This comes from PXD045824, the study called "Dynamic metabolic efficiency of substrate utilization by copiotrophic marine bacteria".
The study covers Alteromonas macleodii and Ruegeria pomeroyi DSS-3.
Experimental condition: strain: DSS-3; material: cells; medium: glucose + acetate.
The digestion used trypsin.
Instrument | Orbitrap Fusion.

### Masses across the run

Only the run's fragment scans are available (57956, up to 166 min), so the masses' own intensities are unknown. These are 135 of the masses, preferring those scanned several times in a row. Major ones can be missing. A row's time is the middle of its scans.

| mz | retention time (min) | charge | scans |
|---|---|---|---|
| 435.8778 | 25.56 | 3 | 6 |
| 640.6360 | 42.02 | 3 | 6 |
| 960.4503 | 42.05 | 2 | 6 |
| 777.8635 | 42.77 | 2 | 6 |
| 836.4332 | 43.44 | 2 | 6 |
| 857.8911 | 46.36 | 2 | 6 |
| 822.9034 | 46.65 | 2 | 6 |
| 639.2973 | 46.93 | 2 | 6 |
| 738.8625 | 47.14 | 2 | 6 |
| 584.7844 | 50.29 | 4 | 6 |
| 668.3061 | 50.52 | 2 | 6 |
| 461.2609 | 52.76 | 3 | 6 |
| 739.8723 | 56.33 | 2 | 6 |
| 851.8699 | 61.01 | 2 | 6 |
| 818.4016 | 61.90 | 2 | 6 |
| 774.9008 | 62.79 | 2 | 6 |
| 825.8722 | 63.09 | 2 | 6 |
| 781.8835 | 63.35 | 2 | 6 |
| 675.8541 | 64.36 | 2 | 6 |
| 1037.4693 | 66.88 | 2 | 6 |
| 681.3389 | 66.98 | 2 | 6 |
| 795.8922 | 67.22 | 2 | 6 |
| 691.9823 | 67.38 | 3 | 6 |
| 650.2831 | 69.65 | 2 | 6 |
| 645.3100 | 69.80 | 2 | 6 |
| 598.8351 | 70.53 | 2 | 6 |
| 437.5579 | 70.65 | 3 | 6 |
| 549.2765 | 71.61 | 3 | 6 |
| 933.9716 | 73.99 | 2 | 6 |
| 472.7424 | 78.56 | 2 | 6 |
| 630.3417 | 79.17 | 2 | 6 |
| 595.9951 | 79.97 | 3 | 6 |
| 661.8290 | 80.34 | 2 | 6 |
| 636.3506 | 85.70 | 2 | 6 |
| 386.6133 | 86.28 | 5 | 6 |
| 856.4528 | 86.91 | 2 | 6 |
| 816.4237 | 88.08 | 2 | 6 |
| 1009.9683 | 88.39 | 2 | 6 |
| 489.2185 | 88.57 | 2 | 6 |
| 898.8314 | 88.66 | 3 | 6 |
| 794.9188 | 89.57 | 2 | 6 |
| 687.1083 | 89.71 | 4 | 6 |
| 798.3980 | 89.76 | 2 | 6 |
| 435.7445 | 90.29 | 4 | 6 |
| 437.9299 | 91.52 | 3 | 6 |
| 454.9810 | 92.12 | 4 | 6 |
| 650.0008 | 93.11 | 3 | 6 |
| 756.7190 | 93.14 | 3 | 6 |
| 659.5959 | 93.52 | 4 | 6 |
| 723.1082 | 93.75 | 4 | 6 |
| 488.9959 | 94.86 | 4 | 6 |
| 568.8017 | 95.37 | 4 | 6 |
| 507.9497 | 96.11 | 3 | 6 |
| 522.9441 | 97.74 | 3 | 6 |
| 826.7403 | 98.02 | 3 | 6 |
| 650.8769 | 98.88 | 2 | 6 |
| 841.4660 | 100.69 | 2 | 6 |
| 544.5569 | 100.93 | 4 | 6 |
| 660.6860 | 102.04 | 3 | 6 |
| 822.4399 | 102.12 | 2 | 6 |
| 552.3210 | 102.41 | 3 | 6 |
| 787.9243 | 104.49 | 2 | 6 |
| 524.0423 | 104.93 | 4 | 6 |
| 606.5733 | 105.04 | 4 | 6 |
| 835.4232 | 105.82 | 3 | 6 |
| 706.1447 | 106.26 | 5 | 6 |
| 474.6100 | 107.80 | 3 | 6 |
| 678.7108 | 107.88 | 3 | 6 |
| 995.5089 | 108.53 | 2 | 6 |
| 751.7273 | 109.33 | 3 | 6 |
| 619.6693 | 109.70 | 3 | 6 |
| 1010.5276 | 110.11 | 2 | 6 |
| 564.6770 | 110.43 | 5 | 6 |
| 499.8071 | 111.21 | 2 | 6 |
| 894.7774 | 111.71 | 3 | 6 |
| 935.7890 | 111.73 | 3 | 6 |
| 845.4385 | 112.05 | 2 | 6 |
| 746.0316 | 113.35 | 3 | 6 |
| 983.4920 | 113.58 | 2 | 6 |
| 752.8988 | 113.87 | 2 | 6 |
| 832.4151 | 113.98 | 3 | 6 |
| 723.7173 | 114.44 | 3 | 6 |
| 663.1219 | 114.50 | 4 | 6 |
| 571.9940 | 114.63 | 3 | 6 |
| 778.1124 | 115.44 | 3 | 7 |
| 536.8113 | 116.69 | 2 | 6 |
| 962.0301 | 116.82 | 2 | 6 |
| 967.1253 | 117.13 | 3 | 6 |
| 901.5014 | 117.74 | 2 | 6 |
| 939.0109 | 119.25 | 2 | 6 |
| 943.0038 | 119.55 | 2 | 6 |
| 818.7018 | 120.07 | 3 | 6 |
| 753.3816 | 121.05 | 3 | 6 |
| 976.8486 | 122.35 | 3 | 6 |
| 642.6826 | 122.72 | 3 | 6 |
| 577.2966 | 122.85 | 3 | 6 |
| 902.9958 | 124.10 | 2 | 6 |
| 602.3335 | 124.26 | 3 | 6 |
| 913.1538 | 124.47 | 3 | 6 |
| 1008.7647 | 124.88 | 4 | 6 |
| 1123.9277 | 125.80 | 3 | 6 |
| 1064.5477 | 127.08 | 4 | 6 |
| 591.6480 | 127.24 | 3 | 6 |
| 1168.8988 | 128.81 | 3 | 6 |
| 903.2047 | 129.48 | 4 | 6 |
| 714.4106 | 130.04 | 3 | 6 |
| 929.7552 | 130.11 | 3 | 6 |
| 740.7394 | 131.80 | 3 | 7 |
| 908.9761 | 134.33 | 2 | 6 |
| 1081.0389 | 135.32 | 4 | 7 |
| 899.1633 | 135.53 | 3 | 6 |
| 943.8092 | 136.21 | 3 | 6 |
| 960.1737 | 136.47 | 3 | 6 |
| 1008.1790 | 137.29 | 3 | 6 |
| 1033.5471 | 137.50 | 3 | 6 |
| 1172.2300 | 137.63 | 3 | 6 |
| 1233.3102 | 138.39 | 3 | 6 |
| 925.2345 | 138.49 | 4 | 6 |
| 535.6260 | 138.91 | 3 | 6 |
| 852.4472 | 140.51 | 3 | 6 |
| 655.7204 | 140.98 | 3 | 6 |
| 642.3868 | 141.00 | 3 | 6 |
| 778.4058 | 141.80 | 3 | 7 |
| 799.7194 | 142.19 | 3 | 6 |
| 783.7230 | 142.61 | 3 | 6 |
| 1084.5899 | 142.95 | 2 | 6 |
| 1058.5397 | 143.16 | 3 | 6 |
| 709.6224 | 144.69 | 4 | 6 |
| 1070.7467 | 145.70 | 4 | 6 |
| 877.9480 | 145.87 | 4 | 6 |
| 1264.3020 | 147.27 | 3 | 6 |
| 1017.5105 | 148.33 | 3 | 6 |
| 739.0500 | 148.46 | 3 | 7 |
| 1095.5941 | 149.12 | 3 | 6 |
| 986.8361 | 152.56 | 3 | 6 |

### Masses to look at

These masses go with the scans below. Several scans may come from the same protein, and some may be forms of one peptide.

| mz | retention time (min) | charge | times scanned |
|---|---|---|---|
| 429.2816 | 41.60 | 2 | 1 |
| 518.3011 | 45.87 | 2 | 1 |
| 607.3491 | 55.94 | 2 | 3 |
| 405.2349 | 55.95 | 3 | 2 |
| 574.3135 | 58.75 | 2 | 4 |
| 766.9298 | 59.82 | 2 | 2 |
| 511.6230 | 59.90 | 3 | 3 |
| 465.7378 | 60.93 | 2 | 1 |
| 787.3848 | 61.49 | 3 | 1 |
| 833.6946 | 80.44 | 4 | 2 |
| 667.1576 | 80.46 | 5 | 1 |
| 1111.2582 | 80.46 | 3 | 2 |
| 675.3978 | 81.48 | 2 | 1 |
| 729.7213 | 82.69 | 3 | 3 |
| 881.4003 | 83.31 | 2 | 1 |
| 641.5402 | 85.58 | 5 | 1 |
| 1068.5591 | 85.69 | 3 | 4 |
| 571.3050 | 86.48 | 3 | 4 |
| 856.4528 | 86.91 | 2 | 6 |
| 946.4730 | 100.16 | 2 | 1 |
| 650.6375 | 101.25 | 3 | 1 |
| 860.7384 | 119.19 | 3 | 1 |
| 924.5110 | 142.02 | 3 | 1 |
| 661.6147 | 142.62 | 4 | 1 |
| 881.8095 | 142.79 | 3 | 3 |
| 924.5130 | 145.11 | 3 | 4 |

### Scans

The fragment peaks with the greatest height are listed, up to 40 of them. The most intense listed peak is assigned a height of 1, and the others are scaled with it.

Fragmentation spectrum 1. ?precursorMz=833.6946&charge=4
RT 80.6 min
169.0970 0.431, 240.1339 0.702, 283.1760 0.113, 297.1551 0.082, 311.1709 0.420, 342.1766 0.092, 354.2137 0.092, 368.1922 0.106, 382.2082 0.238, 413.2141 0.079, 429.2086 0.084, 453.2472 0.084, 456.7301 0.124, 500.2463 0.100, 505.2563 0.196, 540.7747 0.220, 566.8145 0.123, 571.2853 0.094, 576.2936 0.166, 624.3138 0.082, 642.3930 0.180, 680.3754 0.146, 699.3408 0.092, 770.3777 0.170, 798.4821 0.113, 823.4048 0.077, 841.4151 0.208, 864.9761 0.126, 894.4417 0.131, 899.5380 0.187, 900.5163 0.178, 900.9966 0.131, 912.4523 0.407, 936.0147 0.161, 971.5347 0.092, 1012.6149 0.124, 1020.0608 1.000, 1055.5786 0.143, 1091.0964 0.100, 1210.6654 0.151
Fragment matches: 642.3930 [y7], 798.4821 [y9], 899.5380 [y10], 1012.6149 [y11], 864.9761 [y18²⁺], 936.0147 [y20²⁺], 971.5347 [y21²⁺], 1020.0608 [y22²⁺], 680.3754 [y22³⁺], 1055.5786 [y23²⁺], 1091.0964 [y24²⁺], 1210.6654 [y27²⁺], 429.2086 [b5], 500.2463 [b6], 571.2853 [b7], 699.3408 [b9], 770.3777 [b10], 841.4151 [b11], 912.4523 [b12], 624.3138 [b8-H2O], 823.4048 [b11-H2O], 894.4417 [b12-H2O], 169.0970 [int(AP)], 240.1339 [int(AAP)], 297.1551 [int(GPAA)], 311.1709 [int(AAAP)], 342.1766 [int(QAAA)], 368.1922 [int(PAAAG)], 382.2082 [int(PAAAA)]
First choice: AATGQAAAGAAAPAAAAPAAAGSDDLTKITGVGPAAAKK
How sure: 90%
Other candidates: none

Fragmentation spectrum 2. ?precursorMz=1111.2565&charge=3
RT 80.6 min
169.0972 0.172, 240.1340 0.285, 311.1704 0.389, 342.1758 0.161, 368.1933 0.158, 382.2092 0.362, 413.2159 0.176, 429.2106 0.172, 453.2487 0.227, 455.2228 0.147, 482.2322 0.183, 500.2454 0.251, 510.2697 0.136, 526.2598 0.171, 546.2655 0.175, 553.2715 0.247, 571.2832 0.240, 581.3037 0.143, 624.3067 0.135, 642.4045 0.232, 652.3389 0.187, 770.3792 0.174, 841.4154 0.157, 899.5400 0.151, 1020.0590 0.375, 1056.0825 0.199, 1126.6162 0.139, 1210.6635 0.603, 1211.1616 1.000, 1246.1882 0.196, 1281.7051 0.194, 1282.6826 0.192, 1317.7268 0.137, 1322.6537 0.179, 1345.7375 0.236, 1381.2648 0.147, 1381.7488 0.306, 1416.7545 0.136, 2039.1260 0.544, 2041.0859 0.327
The same neutral mass as scan 1, at another charge and at about the same time. The peaks in common include scan 1's b6, b7, b10, b11, y7, y10, y22²⁺ and y27²⁺.
Fragment matches: 642.4045 [y7], 899.5400 [y10], 2039.1260 [y22], 1020.0590 [y22²⁺], 1126.6162 [y25²⁺], 1210.6635 [y27²⁺], 1246.1882 [y28²⁺], 1281.7051 [y29²⁺], 1345.7375 [y31²⁺], 1381.2648 [y32²⁺], 1416.7545 [y33²⁺], 429.2106 [b5], 500.2454 [b6], 571.2832 [b7], 770.3792 [b10], 841.4154 [b11], 482.2322 [b6-H2O], 553.2715 [b7-H2O], 624.3067 [b8-H2O], 169.0972 [int(AP)], 240.1340 [int(AAP)], 311.1704 [int(AAAP)], 342.1758 [int(QAAA)], 368.1933 [int(PAAAG)], 382.2092 [int(PAAAA)], 455.2228 [int(PAAAGS)], 1211.1616 [y27²⁺ isotope]
First choice: AATGQAAAGAAAPAAAAPAAAGSDDLTKITGVGPAAAKK
How sure: 90%
Other candidates: none

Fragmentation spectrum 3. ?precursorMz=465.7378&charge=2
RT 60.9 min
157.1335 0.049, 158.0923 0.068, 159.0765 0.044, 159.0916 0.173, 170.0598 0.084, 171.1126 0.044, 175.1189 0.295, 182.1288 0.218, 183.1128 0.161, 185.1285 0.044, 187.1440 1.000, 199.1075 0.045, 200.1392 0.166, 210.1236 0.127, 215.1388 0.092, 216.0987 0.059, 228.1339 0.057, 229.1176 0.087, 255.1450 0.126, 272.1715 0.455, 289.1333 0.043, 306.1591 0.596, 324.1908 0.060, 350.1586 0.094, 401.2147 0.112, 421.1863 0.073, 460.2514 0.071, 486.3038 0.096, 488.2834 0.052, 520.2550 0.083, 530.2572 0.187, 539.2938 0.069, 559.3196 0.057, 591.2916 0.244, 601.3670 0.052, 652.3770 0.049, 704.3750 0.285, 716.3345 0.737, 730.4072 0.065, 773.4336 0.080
Fragment matches: 175.1189 [y1], 272.1715 [y2], 716.3345 [y5], 215.1388 [b2], 401.2147 [b3], 530.2572 [b4], 158.0923 [y1-NH3], 255.1450 [y2-NH3], 350.1586 [y5-NH3²⁺], 187.1440 [a2], 159.0916 [imm. W]
First choice: TIWEEPR
How sure: 99%
Other candidates: none

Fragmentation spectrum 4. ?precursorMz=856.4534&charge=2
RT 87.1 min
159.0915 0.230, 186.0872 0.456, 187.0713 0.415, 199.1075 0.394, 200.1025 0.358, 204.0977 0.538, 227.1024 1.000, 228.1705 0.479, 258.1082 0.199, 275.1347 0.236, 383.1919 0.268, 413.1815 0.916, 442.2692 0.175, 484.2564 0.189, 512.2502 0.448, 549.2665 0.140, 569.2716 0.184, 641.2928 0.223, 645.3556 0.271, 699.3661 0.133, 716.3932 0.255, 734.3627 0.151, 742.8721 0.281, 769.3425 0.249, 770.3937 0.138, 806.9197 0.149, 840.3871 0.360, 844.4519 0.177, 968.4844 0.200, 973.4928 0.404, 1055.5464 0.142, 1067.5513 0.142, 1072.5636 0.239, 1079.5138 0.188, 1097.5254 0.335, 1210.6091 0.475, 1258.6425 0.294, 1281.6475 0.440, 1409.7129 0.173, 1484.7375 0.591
Fragment matches: 204.0977 [y2], 275.1347 [y3], 645.3556 [y6], 716.3932 [y7], 844.4519 [y8], 973.4928 [y9], 1072.5636 [y10], 1258.6425 [y11], 1484.7375 [y13], 742.8721 [y13²⁺], 806.9197 [y14²⁺], 228.1705 [b2], 1067.5513 [b9], 186.0872 [y2-H2O], 187.0713 [y2-NH3], 258.1082 [y3-NH3], 699.3661 [y7-NH3], 734.3627 [y13-NH3²⁺], 199.1075 [int(PE-CO)], 200.1025 [int(QA)], 227.1024 [int(PE)], 413.1815 [int(PEW)], 442.2692 [int(AKEL)], 512.2502 [int(PEWV)], 641.2928 [int(PEWVE)], 159.0915 [imm. W]
First choice: VKPEWVEQAKELAQG
How sure: 99%
Other candidates: none

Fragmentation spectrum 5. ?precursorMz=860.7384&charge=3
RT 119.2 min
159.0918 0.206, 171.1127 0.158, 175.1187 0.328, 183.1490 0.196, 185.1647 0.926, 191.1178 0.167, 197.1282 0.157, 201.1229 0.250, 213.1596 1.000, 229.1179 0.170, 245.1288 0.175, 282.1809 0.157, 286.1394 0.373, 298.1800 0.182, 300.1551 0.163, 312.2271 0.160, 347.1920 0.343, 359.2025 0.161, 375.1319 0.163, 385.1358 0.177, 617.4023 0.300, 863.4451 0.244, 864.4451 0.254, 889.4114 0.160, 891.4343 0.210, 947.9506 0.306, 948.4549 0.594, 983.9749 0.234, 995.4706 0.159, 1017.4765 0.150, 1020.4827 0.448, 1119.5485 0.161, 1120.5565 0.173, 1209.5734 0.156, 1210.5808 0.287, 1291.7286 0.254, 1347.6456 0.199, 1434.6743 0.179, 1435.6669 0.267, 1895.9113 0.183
Fragment matches: 347.1920 [y3], 891.4343 [y7], 1020.4827 [y8], 1119.5485 [y9], 213.1596 [b2], 282.1809 [b3-H2O], 185.1647 [a2], 375.1319 [int(EMN)], 385.1358 [int(PDGD)], 159.0918 [imm. W], 1120.5565 [y9 isotope]
First choice: LVSYPISEPDGDGMVEMNWIAEK
How sure: 60%
Other candidates: another sequence or form (40%)

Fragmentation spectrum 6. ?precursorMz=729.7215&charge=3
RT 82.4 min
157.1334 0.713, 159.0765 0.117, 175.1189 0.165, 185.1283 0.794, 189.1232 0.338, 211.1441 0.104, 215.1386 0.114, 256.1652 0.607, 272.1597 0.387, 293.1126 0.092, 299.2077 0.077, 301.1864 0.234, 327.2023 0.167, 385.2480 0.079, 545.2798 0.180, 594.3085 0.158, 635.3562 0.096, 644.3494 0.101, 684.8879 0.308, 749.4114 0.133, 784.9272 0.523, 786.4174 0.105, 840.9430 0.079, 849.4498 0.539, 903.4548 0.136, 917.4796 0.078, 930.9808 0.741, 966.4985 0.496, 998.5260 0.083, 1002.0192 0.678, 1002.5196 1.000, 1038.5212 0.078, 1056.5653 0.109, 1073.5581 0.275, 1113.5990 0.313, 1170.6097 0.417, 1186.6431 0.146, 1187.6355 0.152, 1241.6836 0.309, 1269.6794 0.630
Fragment matches: 175.1189 [y1], 545.2798 [y5], 644.3494 [y6], 917.4796 [y9], 1113.5990 [y11], 635.3562 [y12²⁺], 684.8879 [y13²⁺], 749.4114 [y14²⁺], 784.9272 [y15²⁺], 849.4498 [y16²⁺], 930.9808 [y17²⁺], 966.4985 [y18²⁺], 1002.0192 [y19²⁺], 185.1283 [b2], 256.1652 [b3], 327.2023 [b4], 840.9430 [y16-NH3²⁺], 157.1334 [a2], 299.2077 [a4], 293.1126 [int(YE)]
First choice: ALAAYEAEVRPVTTAVGQANR
How sure: 99%
Other candidates: none
Looks chimeric with: SAIIAVTREDGGVIG, 2+, precursor 729.40. Ions: 159.0765 [b2], 189.1232 [y2], 272.1597 [b3], 903.4548 [y9], 1002.5196 [y10], 1056.5653 [b10], 1073.5581 [y11], 1170.6097 [b12], 1186.6431 [y12], 1269.6794 [b13]

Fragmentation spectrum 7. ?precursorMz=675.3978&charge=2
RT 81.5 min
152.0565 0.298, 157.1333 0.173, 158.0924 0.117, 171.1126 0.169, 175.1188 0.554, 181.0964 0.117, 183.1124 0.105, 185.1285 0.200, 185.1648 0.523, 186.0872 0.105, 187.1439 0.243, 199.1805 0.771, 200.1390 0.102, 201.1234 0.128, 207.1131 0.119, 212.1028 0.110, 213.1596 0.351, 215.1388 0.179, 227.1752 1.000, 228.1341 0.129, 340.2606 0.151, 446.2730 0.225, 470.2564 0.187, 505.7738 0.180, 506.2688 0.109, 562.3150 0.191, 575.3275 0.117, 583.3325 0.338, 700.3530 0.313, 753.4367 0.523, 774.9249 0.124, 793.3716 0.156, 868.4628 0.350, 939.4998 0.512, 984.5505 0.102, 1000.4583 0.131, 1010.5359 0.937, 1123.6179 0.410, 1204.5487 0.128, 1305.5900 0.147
Fragment matches: 175.1188 [y1], 446.2730 [y4], 583.3325 [y5], 753.4367 [y7], 868.4628 [y8], 939.4998 [y9], 470.2564 [y9²⁺], 1010.5359 [y10], 505.7738 [y10²⁺], 1123.6179 [y11], 562.3150 [y11²⁺], 227.1752 [b2], 340.2606 [b3], 158.0924 [y1-NH3], 199.1805 [a2], 157.1333 [int(IA-CO)], 171.1126 [int(GI)], 185.1285 [int(IA)]
First choice: LLIAADGIHSALR
How sure: 99%
Other candidates: none

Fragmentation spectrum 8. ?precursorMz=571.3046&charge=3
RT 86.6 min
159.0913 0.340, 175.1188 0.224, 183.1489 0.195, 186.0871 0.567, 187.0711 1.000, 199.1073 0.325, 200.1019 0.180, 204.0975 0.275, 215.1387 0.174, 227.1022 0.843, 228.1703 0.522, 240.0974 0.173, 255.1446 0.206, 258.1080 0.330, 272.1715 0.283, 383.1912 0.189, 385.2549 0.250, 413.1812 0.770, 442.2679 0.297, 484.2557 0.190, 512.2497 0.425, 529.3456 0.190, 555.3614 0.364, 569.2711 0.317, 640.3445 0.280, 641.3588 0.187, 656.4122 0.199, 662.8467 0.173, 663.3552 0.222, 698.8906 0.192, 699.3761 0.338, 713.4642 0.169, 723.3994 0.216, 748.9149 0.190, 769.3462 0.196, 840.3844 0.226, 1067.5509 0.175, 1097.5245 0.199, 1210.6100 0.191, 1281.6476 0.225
Same neutral mass as scan 4, at another charge and at about the same time. Shared peaks include that scan's b2, b9 and y2.
Fragment matches: 204.0975 [y2], 228.1703 [b2], 640.3445 [b5], 1067.5509 [b9], 662.8467 [b11²⁺], 186.0871 [y2-H2O], 187.0711 [y2-NH3], 258.1080 [y3-NH3], 413.1812 [int(PEW)], 442.2679 [int(AKEL)], 512.2497 [int(PEWV)], 769.3462 [int(PEWVEQ)], 159.0913 [imm. W]
First choice: VKPEWVEQAKELAQG
How sure: 90%
Other candidates: none

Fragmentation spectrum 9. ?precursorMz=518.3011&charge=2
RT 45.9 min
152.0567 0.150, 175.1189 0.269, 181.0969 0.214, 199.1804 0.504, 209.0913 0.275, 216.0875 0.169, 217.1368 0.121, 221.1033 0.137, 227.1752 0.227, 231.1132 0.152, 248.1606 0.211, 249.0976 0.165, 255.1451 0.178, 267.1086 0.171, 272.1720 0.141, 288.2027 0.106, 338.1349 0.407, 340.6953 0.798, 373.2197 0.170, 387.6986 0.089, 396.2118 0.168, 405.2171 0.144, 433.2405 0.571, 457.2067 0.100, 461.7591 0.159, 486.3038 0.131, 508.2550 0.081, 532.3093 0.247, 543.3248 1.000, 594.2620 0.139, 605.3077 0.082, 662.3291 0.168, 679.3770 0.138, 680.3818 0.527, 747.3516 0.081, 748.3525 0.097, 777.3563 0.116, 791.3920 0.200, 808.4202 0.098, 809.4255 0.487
Fragment matches: 175.1189 [y1], 272.1720 [y2], 373.2197 [y3], 486.3038 [y4], 543.3248 [y5], 680.3818 [y6], 340.6953 [y6²⁺], 809.4255 [y7], 405.2171 [y7²⁺], 461.7591 [y8²⁺], 227.1752 [b2], 255.1451 [y2-NH3], 396.2118 [y7-H2O²⁺], 199.1804 [a2], 249.0976 [int(EH-H2O)], 267.1086 [int(EH)]
First choice: LLEHGITPR
How sure: 99%
Other candidates: none
Looks chimeric with: EPEFVGQTK, 2+, precursor 517.76. Ions: 248.1606 [y2], 433.2405 [y4], 532.3093 [y5], 679.3770 [y6], 808.4202 [y7]

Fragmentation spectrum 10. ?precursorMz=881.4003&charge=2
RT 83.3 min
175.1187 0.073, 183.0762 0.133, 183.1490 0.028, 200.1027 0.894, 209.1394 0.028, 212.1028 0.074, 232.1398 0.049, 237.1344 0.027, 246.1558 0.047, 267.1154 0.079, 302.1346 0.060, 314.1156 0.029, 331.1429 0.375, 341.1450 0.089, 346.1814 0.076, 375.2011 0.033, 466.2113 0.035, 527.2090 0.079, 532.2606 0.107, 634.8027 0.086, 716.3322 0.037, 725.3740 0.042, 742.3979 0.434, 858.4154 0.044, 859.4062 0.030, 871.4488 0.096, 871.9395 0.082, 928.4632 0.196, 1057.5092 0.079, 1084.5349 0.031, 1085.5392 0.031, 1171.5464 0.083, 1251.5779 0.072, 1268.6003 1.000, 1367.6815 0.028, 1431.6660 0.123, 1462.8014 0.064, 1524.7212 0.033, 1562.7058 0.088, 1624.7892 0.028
Fragment matches: 175.1187 [y1], 232.1398 [y2], 346.1814 [y3], 532.2606 [y4], 742.3979 [y6], 871.4488 [y7], 928.4632 [y8], 1057.5092 [y9], 1171.5464 [y10], 1268.6003 [y11], 634.8027 [y11²⁺], 1431.6660 [y12], 716.3322 [y12²⁺], 1562.7058 [y13], 200.1027 [b2], 331.1429 [b3], 725.3740 [y6-NH3], 1251.5779 [y11-NH3], 183.0762 [b2-NH3], 314.1156 [b3-NH3], 212.1028 [int(PN)], 341.1450 [int(PNE)], 527.2090 [int(PNEGE)]
First choice: AQMYPNEGEPIWNGR
How sure: 99%
Other candidates: none

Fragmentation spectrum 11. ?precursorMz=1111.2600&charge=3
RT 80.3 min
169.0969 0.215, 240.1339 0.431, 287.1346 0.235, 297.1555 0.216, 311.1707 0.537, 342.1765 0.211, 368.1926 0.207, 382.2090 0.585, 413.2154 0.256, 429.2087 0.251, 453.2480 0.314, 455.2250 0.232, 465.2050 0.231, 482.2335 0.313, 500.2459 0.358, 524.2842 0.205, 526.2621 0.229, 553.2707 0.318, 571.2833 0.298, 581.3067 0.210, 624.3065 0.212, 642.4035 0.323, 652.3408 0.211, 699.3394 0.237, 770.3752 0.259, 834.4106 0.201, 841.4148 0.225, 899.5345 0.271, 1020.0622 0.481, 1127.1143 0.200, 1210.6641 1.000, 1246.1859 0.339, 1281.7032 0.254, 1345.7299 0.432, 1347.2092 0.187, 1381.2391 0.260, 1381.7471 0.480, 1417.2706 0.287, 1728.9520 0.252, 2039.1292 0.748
Same neutral mass as scan 1, at another charge and at about the same time. The peaks in common include that scan's b7, b9, b10, b11, y7, y10, y22²⁺ and y27²⁺.
Fragment matches: 642.4035 [y7], 899.5345 [y10], 1728.9520 [y18], 2039.1292 [y22], 1020.0622 [y22²⁺], 1210.6641 [y27²⁺], 1246.1859 [y28²⁺], 1281.7032 [y29²⁺], 1345.7299 [y31²⁺], 1381.2391 [y32²⁺], 429.2087 [b5], 500.2459 [b6], 571.2833 [b7], 699.3394 [b9], 770.3752 [b10], 841.4148 [b11], 482.2335 [b6-H2O], 553.2707 [b7-H2O], 624.3065 [b8-H2O], 169.0969 [int(AP)], 240.1339 [int(AAP)], 287.1346 [int(TGQ)], 297.1555 [int(GPAA)], 311.1707 [int(AAAP)], 342.1765 [int(QAAA)], 368.1926 [int(PAAAG)], 382.2090 [int(PAAAA)], 455.2250 [int(PAAAGS)], 1381.7471 [y32²⁺ isotope]
First choice: AATGQAAAGAAAPAAAAPAAAGSDDLTKITGVGPAAAKK
How sure: 90%
Other candidates: none

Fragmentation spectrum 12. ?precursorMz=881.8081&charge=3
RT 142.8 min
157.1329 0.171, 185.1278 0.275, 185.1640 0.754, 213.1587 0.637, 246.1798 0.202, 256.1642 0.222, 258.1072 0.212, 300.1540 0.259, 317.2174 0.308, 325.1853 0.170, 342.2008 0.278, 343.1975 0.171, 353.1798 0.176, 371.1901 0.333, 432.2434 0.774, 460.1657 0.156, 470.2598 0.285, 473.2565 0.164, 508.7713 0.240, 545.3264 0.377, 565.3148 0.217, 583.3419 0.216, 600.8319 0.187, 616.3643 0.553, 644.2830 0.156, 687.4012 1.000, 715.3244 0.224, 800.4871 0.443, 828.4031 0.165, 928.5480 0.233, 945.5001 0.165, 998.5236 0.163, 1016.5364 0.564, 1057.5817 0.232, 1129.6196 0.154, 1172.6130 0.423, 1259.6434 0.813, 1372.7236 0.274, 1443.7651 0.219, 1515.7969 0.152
Fragment matches: 246.1798 [y2], 317.2174 [y3], 432.2434 [y4], 545.3264 [y5], 616.3643 [y6], 687.4012 [y7], 800.4871 [y8], 928.5480 [y9], 1057.5817 [y10], 1172.6130 [y11], 1259.6434 [y12], 1372.7236 [y13], 1443.7651 [y14], 213.1587 [b2], 342.2008 [b3], 470.2598 [b5], 583.3419 [b6], 945.5001 [b10], 1016.5364 [b11], 1129.6196 [b12], 998.5236 [b11-H2O], 185.1640 [a2], 157.1329 [int(AL-CO)], 185.1278 [int(AL)], 256.1642 [int(AAL)], 258.1072 [int(EQ)], 300.1540 [int(VEA)], 343.1975 [int(AALS)], 353.1798 [int(EQI-H2O)], 371.1901 [int(EQI)], 460.1657 [int(SDEQ)]
First choice: LVEAGIGSFAALAALSDEQIAAIDAVK
How sure: 90%
Other candidates: none

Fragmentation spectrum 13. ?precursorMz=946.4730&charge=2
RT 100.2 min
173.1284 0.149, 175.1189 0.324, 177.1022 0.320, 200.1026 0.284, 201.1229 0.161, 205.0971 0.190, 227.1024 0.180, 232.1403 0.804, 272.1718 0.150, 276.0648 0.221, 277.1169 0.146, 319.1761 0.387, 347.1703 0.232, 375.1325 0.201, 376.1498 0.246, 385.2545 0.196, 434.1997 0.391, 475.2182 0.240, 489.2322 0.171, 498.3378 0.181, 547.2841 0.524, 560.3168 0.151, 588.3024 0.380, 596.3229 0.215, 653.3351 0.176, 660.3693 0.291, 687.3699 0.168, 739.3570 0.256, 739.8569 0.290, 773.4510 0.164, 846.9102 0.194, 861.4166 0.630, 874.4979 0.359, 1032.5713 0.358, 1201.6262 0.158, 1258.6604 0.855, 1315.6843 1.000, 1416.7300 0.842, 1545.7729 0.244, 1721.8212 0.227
Fragment matches: 175.1189 [y1], 232.1403 [y2], 434.1997 [y4], 547.2841 [y5], 660.3693 [y6], 773.4510 [y7], 874.4979 [y8], 1032.5713 [y10], 1258.6604 [y12], 1315.6843 [y13], 1416.7300 [y14], 200.1026 [b3], 347.1703 [b4], 1545.7729 [b16], 319.1761 [a4], 173.1284 [int(LS-CO)], 177.1022 [int(GF-CO)], 201.1229 [int(LS)], 205.0971 [int(GF)], 227.1024 [int(PE)], 277.1169 [int(FE)]
First choice: AAGFETGPESATLILSDGR
How sure: 99%
Other candidates: none

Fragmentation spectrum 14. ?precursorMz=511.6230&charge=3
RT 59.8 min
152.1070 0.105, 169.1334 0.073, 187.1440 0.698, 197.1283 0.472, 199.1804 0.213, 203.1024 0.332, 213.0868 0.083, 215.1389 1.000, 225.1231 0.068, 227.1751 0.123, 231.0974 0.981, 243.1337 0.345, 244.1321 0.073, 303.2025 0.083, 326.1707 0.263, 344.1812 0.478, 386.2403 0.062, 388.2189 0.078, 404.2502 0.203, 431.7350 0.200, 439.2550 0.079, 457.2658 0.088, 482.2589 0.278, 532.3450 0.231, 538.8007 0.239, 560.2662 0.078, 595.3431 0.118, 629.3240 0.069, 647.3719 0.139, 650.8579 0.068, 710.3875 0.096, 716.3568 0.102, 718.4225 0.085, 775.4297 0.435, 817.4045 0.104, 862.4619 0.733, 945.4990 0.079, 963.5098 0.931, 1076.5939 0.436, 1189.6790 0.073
Fragment matches: 303.2025 [y3], 152.1070 [y3²⁺], 404.2502 [y4], 532.3450 [y5], 647.3719 [y6], 775.4297 [y8], 388.2189 [y8²⁺], 862.4619 [y9], 431.7350 [y9²⁺], 963.5098 [y10], 482.2589 [y10²⁺], 1076.5939 [y11], 538.8007 [y11²⁺], 1189.6790 [y12], 595.3431 [y12²⁺], 710.3875 [y14²⁺], 215.1389 [b2], 344.1812 [b3], 457.2658 [b4], 386.2403 [y4-H2O], 945.4990 [y10-H2O], 650.8579 [y13-H2O²⁺], 197.1283 [b2-H2O], 326.1707 [b3-H2O], 439.2550 [b4-H2O], 187.1440 [a2], 199.1804 [int(IL-CO)], 203.1024 [int(TE-CO)], 213.0868 [int(TE-H2O)], 225.1231 [int(EI-H2O)], 227.1751 [int(IL)], 231.0974 [int(TE)], 243.1337 [int(EI)]
First choice: ITEILTSGADKTGVK
How sure: 99%
Other candidates: none

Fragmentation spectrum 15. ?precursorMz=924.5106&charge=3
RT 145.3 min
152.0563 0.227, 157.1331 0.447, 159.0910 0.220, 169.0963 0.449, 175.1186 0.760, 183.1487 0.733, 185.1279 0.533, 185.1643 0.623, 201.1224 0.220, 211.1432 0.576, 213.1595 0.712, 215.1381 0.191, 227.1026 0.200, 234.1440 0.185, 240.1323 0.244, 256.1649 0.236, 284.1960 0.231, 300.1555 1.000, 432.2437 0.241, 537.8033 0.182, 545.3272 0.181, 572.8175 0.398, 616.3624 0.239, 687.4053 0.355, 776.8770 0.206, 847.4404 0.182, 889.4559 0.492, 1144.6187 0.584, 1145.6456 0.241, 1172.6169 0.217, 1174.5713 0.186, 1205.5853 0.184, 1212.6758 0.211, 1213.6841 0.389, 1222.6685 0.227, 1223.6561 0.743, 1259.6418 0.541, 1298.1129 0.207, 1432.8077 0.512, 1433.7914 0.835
Compared with scan 12, the neutral mass is about 128.11 Da heavier. Recurring here: scan 12's y4, y5, y6, y7, y11 and y12. Shifted by that mass: that scan's b11 to 1144.6187 (b12 here).
Fragment matches: 432.2437 [y4], 545.3272 [y5], 616.3624 [y6], 687.4053 [y7], 1172.6169 [y11], 1259.6418 [y12], 1144.6187 [b12], 572.8175 [b12²⁺]
First choice: KLVEAGIGSFAALAALSDEQIAAIDAVK
How sure: 90%
Other candidates: none

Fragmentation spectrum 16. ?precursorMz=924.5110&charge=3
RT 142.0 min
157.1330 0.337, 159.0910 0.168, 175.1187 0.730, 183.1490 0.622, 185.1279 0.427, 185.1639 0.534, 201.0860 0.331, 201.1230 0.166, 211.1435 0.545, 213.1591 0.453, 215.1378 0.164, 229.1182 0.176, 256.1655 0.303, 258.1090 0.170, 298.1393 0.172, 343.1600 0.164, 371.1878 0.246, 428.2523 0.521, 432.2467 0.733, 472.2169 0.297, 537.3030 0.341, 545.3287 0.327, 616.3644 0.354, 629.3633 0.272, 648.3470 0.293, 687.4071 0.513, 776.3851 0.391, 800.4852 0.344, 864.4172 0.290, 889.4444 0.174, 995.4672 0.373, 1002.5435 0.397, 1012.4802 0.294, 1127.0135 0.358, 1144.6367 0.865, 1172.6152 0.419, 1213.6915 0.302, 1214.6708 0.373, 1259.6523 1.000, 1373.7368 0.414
The same precursor as scan 15, but 3 min earlier. The peaks in common include scan 15's b12, y4, y5, y6, y7, y11 and y12.
Fragment matches: 432.2467 [y4], 545.3287 [y5], 616.3644 [y6], 687.4071 [y7], 800.4852 [y8], 1172.6152 [y11], 1259.6523 [y12], 428.2523 [b9²⁺], 1002.5435 [b10], 537.3030 [b11²⁺], 1144.6367 [b12], 629.3633 [b13²⁺], 256.1655 [int(AAL)], 258.1090 [int(EAG)]
First choice: KLVEAGIGSFAALAALSDEQIAAIDAVK
How sure: 90%
Other candidates: none

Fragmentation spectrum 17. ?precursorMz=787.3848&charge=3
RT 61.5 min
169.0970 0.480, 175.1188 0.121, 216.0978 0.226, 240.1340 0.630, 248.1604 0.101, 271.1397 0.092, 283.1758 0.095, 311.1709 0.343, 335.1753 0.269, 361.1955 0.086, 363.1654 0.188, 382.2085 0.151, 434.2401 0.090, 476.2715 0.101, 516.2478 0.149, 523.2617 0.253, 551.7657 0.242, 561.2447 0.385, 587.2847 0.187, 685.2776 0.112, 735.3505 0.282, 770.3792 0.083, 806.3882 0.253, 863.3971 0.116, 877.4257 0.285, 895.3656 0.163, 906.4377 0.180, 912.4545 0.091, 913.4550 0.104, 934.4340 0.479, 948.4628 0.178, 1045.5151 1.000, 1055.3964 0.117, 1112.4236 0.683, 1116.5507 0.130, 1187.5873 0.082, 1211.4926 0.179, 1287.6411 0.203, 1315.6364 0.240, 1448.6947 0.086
Fragment matches: no assignments
First choice: not identified

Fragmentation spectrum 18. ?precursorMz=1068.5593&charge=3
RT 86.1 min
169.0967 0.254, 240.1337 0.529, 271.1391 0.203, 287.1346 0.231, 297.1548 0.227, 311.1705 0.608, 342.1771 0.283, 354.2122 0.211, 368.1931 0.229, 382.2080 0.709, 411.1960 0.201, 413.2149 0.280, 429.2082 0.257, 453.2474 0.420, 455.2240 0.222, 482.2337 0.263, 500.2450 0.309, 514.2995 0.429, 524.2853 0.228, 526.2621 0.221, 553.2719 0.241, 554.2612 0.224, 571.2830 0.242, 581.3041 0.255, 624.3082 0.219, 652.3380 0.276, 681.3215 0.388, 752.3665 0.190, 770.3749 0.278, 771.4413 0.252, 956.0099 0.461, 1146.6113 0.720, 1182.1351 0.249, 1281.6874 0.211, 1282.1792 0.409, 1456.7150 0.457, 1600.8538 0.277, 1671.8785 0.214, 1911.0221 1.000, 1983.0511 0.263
Against scan 2, this peptide measures about 128.09 Da lighter. The peaks in common include scan 2's b5, b6, b7 and b10. Shifted by that mass, divided by the ion's charge: scan 2's y10 to 771.4413 (y9 here), y22 to 1911.0221 (y21 here), y22²⁺ to 956.0099 (y21²⁺ here), y27²⁺ to 1146.6113 (y26²⁺ here), y28²⁺ to 1182.1351 (y27²⁺ here).
Fragment matches: 514.2995 [y6], 771.4413 [y9], 1600.8538 [y17], 1671.8785 [y18], 1911.0221 [y21], 956.0099 [y21²⁺], 1146.6113 [y26²⁺], 1182.1351 [y27²⁺], 1281.6874 [y30²⁺], 429.2082 [b5], 500.2450 [b6], 571.2830 [b7], 770.3749 [b10], 411.1960 [b5-H2O], 482.2337 [b6-H2O], 553.2719 [b7-H2O], 554.2612 [b7-NH3], 624.3082 [b8-H2O], 681.3215 [b9-H2O], 752.3665 [b10-H2O], 169.0967 [int(AP)], 240.1337 [int(AAP)], 271.1391 [int(QAA)], 287.1346 [int(TGQ)], 297.1548 [int(GPAA)], 311.1705 [int(AAAP)], 342.1771 [int(QAAA)], 368.1931 [int(PAAAG)], 382.2080 [int(PAAAA)], 455.2240 [int(PAAAGS)], 1282.1792 [y30²⁺ isotope]
First choice: AATGQAAAGAAAPAAAAPAAAGSDDLTKITGVGPAAAK
How sure: 90%
Other candidates: none

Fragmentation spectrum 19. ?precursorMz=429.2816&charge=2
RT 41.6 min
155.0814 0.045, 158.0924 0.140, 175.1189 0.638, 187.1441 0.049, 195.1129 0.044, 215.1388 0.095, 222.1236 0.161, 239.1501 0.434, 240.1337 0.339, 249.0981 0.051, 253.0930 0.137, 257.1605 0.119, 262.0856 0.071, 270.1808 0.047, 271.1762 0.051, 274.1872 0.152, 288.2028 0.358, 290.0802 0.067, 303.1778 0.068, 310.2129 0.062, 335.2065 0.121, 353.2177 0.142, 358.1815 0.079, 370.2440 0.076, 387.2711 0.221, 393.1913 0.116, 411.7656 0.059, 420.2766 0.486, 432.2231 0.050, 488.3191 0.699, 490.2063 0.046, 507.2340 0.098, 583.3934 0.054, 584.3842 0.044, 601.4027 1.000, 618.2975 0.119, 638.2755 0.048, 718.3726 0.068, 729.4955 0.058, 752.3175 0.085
Fragment matches: 175.1189 [y1], 274.1872 [y2], 387.2711 [y3], 488.3191 [y4], 601.4027 [y5], 729.4955 [y6], 257.1605 [b2], 370.2440 [b3], 158.0924 [y1-NH3], 583.3934 [y5-H2O], 239.1501 [b2-H2O], 240.1337 [b2-NH3], 353.2177 [b3-NH3], 420.2766 [prec-H2O²⁺], 187.1441 [int(LT-CO)], 215.1388 [int(LT)]
First choice: QKLTLVR
How sure: 99%
Other candidates: none
Looks chimeric with: C[+57.0215]EIKNMNSMR, 3+, precursor 428.19. Ions: 290.0802 [b2], 393.1913 [y3], 507.2340 [y4], 638.2755 [y5], 752.3175 [y6]

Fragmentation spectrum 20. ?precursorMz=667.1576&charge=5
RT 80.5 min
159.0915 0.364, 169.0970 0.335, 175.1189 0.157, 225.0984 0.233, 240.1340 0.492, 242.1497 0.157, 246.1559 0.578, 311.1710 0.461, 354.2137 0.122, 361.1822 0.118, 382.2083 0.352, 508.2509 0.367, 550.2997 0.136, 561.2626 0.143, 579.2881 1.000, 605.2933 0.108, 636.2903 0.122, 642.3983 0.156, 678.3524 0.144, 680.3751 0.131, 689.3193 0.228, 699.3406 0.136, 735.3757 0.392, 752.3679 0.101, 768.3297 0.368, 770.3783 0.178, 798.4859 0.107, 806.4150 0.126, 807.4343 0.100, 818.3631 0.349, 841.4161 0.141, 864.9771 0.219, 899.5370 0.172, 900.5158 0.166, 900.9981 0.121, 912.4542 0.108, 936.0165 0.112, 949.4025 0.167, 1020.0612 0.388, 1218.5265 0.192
Same neutral mass as scan 1, at another charge and at about the same time. Recurring here: scan 1's b12, y7, y9, y10, y18²⁺, y20²⁺, y22²⁺ and y22³⁺.
Fragment matches: 642.3983 [y7], 798.4859 [y9], 899.5370 [y10], 864.9771 [y18²⁺], 936.0165 [y20²⁺], 1020.0612 [y22²⁺], 680.3751 [y22³⁺], 807.4343 [y27³⁺], 699.3406 [b9], 770.3783 [b10], 841.4161 [b11], 912.4542 [b12], 752.3679 [b10-H2O], 240.1340 [int(AAP)], 311.1710 [int(AAAP)], 382.2083 [int(PAAAA)]
First choice: AATGQAAAGAAAPAAAAPAAAGSDDLTKITGVGPAAAKK
How sure: 90%
Other candidates: none

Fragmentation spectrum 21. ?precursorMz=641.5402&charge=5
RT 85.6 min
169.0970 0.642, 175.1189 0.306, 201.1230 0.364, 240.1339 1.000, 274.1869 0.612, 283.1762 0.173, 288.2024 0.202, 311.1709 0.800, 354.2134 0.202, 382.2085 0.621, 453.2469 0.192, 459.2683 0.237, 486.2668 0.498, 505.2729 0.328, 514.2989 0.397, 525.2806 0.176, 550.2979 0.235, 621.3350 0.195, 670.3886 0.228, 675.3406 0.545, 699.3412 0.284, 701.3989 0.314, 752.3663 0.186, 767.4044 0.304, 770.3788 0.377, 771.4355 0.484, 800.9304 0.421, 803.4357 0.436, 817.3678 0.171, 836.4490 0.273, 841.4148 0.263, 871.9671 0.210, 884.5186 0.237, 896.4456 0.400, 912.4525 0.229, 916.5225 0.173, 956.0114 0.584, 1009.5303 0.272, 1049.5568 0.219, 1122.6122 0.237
Same neutral mass as scan 18, at another charge. The peaks in common include scan 18's b10, y6, y9 and y21²⁺.
Fragment matches: 514.2989 [y6], 670.3886 [y8], 771.4355 [y9], 884.5186 [y10], 486.2668 [y15³⁺], 800.9304 [y17²⁺], 836.4490 [y18²⁺], 871.9671 [y19²⁺], 956.0114 [y21²⁺], 699.3412 [b9], 770.3788 [b10], 841.4148 [b11], 912.4525 [b12], 201.1230 [y2-NH3], 752.3663 [b10-H2O], 240.1339 [int(AAP)], 311.1709 [int(AAAP)], 382.2085 [int(PAAAA)]
First choice: AATGQAAAGAAAPAAAAPAAAGSDDLTKITGVGPAAAK
How sure: 90%
Other candidates: none
Looks chimeric with: RAVPEVDELLKTDGNIR, 3+, precursor 642.35. Ions: 175.1189 [y1], 288.2024 [y2], 459.2683 [y4], 675.3406 [y6], 767.4044 [b7], 803.4357 [y7], 896.4456 [b8], 916.5225 [y8], 1009.5303 [b9], 1122.6122 [b10]

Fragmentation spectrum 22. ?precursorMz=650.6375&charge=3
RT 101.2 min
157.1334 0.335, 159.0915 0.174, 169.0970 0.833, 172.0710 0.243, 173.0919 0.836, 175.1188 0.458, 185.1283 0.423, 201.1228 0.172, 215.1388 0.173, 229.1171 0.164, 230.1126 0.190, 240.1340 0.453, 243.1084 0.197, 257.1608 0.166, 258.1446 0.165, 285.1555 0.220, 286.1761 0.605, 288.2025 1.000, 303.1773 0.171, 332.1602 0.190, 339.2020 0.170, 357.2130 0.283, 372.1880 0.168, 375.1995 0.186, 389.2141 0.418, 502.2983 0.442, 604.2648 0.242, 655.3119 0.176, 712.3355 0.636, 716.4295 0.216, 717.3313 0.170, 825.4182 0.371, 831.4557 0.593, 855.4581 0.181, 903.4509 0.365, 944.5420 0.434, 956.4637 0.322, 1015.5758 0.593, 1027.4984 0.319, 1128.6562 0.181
Fragment matches: 175.1188 [y1], 288.2025 [y2], 655.3119 [y5], 712.3355 [y6], 825.4182 [y7], 956.4637 [y8], 1027.4984 [y9], 169.0970 [b2], 240.1340 [b3], 172.0710 [int(GGG)], 243.1084 [int(GGGA)], 332.1602 [int(PAY)]
First choice: APAYFGGGAMAMIGHDDLR
How sure: 99%
Other candidates: none
Looks chimeric with: TAIALDTILNQK, 2+, precursor 650.88. Ions: 173.0919 [b2], 286.1761 [b3], 357.2130 [b4], 389.2141 [y3], 502.2983 [y4], 716.4295 [y6], 831.4557 [y7], 944.5420 [y8], 1015.5758 [y9], 1128.6562 [y10]

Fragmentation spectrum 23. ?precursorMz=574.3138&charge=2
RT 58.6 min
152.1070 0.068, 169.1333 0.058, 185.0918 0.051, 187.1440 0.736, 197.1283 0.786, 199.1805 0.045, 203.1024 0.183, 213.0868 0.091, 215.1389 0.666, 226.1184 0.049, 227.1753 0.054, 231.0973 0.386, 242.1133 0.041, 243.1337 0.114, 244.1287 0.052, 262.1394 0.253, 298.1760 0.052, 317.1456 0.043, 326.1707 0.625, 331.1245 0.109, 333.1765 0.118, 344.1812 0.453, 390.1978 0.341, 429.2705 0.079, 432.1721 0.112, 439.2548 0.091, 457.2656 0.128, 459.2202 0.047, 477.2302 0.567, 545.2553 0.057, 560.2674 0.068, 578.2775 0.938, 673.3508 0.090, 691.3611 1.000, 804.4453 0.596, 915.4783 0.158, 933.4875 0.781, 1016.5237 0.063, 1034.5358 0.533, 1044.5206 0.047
Relative to scan 14, this peptide measures about 385.23 Da lighter. Recurring here: scan 14's b2, b3 and b4. Shifted by that mass: that scan's y6 to 262.1394 (y2 here), y8 to 390.1978 (y4 here), y9 to 477.2302 (y5 here), y10 to 578.2775 (y6 here), y11 to 691.3611 (y7 here).
Fragment matches: 262.1394 [y2], 333.1765 [y3], 390.1978 [y4], 477.2302 [y5], 578.2775 [y6], 691.3611 [y7], 804.4453 [y8], 933.4875 [y9], 1034.5358 [y10], 215.1389 [b2], 344.1812 [b3], 457.2656 [b4], 244.1287 [y2-H2O], 459.2202 [y5-H2O], 560.2674 [y6-H2O], 673.3508 [y7-H2O], 915.4783 [y9-H2O], 1016.5237 [y10-H2O], 197.1283 [b2-H2O], 326.1707 [b3-H2O], 439.2548 [b4-H2O], 187.1440 [a2], 429.2705 [a4], 199.1805 [int(IL-CO)], 203.1024 [int(TE-CO)], 213.0868 [int(TE-H2O)], 227.1753 [int(IL)], 231.0973 [int(TE)], 243.1337 [int(EI)], 317.1456 [int(TSGA)], 331.1245 [int(SGAD)]
First choice: ITEILTSGADK
How sure: 99%
Other candidates: none

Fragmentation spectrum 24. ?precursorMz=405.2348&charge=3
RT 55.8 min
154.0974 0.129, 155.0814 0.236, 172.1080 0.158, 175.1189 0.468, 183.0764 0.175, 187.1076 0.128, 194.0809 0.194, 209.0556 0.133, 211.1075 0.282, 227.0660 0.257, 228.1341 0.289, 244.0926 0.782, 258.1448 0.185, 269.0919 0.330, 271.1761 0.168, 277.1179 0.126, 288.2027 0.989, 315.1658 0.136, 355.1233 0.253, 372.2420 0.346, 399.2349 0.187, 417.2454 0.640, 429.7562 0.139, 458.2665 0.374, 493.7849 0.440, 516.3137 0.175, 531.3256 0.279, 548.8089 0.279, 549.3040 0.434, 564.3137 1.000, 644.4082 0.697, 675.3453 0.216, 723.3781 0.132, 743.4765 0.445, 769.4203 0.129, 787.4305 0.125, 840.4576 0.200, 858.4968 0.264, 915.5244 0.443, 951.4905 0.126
Fragment matches: 531.3256 [y4], 644.4082 [y5], 743.4765 [y6], 372.2420 [y6²⁺], 858.4968 [y7], 429.7562 [y7²⁺], 915.5244 [y8], 458.2665 [y8²⁺], 493.7849 [y9²⁺], 228.1341 [b2], 258.1448 [y2-H2O], 548.8089 [y10-H2O²⁺], 549.3040 [y10-NH3²⁺], 211.1075 [b2-NH3], 271.1761 [a3], 399.2349 [prec-H2O³⁺], 244.0926 [int(AGD)]
First choice: VQAGDVLRVEK
How sure: 99%
Other candidates: none

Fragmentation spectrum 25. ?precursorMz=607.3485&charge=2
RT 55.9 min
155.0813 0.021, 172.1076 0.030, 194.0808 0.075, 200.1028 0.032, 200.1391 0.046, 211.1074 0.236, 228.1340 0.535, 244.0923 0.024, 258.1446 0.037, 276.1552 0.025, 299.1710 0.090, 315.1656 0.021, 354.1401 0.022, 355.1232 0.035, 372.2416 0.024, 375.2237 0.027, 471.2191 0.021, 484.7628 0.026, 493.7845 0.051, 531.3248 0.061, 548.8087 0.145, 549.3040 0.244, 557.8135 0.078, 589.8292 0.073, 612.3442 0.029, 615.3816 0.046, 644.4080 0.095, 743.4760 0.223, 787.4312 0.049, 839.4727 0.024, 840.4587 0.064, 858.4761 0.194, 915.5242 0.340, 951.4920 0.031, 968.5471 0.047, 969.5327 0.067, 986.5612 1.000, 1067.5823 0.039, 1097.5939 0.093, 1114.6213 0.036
The same neutral mass as scan 24, in a different charge state and at about the same time. Recurring here: that scan's b2, y4, y5, y6, y6²⁺, y8 and y9²⁺.
Fragment matches: 276.1552 [y2], 375.2237 [y3], 531.3248 [y4], 644.4080 [y5], 743.4760 [y6], 372.2416 [y6²⁺], 915.5242 [y8], 986.5612 [y9], 493.7845 [y9²⁺], 1114.6213 [y10], 557.8135 [y10²⁺], 228.1340 [b2], 299.1710 [b3], 471.2191 [b5], 839.4727 [b8], 1067.5823 [b10], 258.1446 [y2-H2O], 968.5471 [y9-H2O], 969.5327 [y9-NH3], 1097.5939 [y10-NH3], 548.8087 [y10-H2O²⁺], 549.3040 [y10-NH3²⁺], 211.1074 [b2-NH3], 200.1391 [a2], 172.1076 [int(QA-CO)], 200.1028 [int(QA)], 244.0923 [int(AGD)]
First choice: VQAGDVLRVEK
How sure: 99%
Other candidates: none

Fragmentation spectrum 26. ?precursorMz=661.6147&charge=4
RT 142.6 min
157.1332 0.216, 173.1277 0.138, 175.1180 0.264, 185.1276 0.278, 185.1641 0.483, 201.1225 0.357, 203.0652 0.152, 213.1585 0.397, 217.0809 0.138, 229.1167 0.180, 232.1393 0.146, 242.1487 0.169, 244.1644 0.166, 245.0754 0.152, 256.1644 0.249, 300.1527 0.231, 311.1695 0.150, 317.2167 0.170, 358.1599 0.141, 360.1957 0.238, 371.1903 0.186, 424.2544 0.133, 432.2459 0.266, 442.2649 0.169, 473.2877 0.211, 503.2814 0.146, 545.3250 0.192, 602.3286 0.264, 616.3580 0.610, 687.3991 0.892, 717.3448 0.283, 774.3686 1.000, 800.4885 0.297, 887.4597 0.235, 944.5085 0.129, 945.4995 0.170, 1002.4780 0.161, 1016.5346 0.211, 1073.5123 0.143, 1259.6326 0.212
The same neutral mass as scan 12, in a different charge state and at about the same time. Shared peaks include scan 12's b11, y3, y4, y5, y6, y7, y8 and y12.
Fragment matches: 317.2167 [y3], 432.2459 [y4], 545.3250 [y5], 616.3580 [y6], 687.3991 [y7], 800.4885 [y8], 1259.6326 [y12], 213.1585 [b2], 945.4995 [b10], 1016.5346 [b11], 185.1641 [a2], 242.1487 [int(AGI)], 256.1644 [int(AAL)], 300.1527 [int(VEA)], 371.1903 [int(EQI)]
First choice: LVEAGIGSFAALAALSDEQIAAIDAVK
How sure: 90%
Other candidates: none

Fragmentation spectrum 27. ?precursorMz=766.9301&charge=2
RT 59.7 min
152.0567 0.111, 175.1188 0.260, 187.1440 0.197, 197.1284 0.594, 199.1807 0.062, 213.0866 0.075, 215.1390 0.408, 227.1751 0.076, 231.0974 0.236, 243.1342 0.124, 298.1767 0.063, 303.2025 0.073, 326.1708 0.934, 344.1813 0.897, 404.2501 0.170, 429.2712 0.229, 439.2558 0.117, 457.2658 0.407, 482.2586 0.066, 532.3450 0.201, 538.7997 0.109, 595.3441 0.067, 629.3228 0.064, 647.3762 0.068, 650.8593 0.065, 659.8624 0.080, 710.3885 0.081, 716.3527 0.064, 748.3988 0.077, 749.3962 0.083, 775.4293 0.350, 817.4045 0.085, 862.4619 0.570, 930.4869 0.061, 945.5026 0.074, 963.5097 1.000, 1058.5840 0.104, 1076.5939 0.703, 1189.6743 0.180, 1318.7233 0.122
The same neutral mass as scan 14, in a different charge state and at about the same time. The peaks in common include scan 14's y9, y10, y10²⁺, y11, y11²⁺, y12, y12²⁺ and y14²⁺.
Fragment matches: 303.2025 [y3], 404.2501 [y4], 532.3450 [y5], 647.3762 [y6], 775.4293 [y8], 862.4619 [y9], 963.5097 [y10], 482.2586 [y10²⁺], 1076.5939 [y11], 538.7997 [y11²⁺], 1189.6743 [y12], 595.3441 [y12²⁺], 1318.7233 [y13], 659.8624 [y13²⁺], 710.3885 [y14²⁺], 215.1390 [b2], 344.1813 [b3], 457.2658 [b4], 945.5026 [y10-H2O], 1058.5840 [y11-H2O], 650.8593 [y13-H2O²⁺], 197.1284 [b2-H2O], 326.1708 [b3-H2O], 439.2558 [b4-H2O], 187.1440 [a2], 429.2712 [a4], 199.1807 [int(IL-CO)], 213.0866 [int(TE-H2O)], 227.1751 [int(IL)], 231.0974 [int(TE)], 243.1342 [int(EI)]
First choice: ITEILTSGADKTGVK
How sure: 99%
Other candidates: none

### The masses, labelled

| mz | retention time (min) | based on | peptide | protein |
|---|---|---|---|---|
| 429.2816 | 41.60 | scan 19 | QKLTLVR | rplU |
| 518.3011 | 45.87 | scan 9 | LLEHGITPR | Monooxygenase family protein (Q5LWR0) |
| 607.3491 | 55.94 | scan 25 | VQAGDVLRVEK | rplU |
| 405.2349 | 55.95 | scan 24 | VQAGDVLRVEK | rplU |
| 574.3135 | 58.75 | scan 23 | ITEILTSGADK | rplU |
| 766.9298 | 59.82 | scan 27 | ITEILTSGADKTGVK | rplU |
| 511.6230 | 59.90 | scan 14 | ITEILTSGADKTGVK | rplU |
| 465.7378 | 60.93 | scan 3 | TIWEEPR | Monooxygenase family protein (Q5LWR0) |
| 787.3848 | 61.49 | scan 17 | unassigned | - |
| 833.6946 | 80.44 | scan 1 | AATGQAAAGAAAPAAAAPAAAGSDDLTKITGVGPAAAKK | rplU |
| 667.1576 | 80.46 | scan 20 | AATGQAAAGAAAPAAAAPAAAGSDDLTKITGVGPAAAKK | rplU |
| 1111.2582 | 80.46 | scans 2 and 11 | AATGQAAAGAAAPAAAAPAAAGSDDLTKITGVGPAAAKK | rplU |
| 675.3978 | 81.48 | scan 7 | LLIAADGIHSALR | Monooxygenase family protein (Q5LWR0) |
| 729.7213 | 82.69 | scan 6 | ALAAYEAEVRPVTTAVGQANR | Monooxygenase family protein (Q5LWR0) |
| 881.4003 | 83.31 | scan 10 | AQMYPNEGEPIWNGR | Monooxygenase family protein (Q5LWR0) |
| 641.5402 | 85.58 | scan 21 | AATGQAAAGAAAPAAAAPAAAGSDDLTKITGVGPAAAK | rplU |
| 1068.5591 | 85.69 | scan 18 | AATGQAAAGAAAPAAAAPAAAGSDDLTKITGVGPAAAK | rplU |
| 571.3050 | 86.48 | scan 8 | VKPEWVEQAKELAQG | rplU |
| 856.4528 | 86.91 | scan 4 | VKPEWVEQAKELAQG | rplU |
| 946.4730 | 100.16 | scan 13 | AAGFETGPESATLILSDGR | Monooxygenase family protein (Q5LWR0) |
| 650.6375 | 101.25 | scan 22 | APAYFGGGAMAMIGHDDLR | Monooxygenase family protein (Q5LWR0) |
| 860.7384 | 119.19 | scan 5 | LVSYPISEPDGDGMVEMNWIAEK (uncertain) | Monooxygenase family protein (Q5LWR0), if the peptide is right |
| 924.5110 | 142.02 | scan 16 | KLVEAGIGSFAALAALSDEQIAAIDAVK | rplU |
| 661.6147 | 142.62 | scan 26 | LVEAGIGSFAALAALSDEQIAAIDAVK | rplU |
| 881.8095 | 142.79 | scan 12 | LVEAGIGSFAALAALSDEQIAAIDAVK | rplU |
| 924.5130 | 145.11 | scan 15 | KLVEAGIGSFAALAALSDEQIAAIDAVK | rplU |

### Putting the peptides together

- Scans 1, 2, 4, 8, 11, 12, 14, 15, 16, 18, 19, 20, 21, 23, 24, 25, 26 and 27: 9 peptides of Large ribosomal subunit protein bL21 (rplU, Q5LRY0). These scans cover residues 14-24 and 91-193 of its 193 residues.
- Scans 3, 6, 7, 9, 10, 13 and 22: 7 peptides of Monooxygenase family protein (SPO0105, Q5LWR0). These scans cover residues 80-86, 127-145, 151-178, 187-205 and 325-354 of its 419 residues. Scan 5 may belong here too.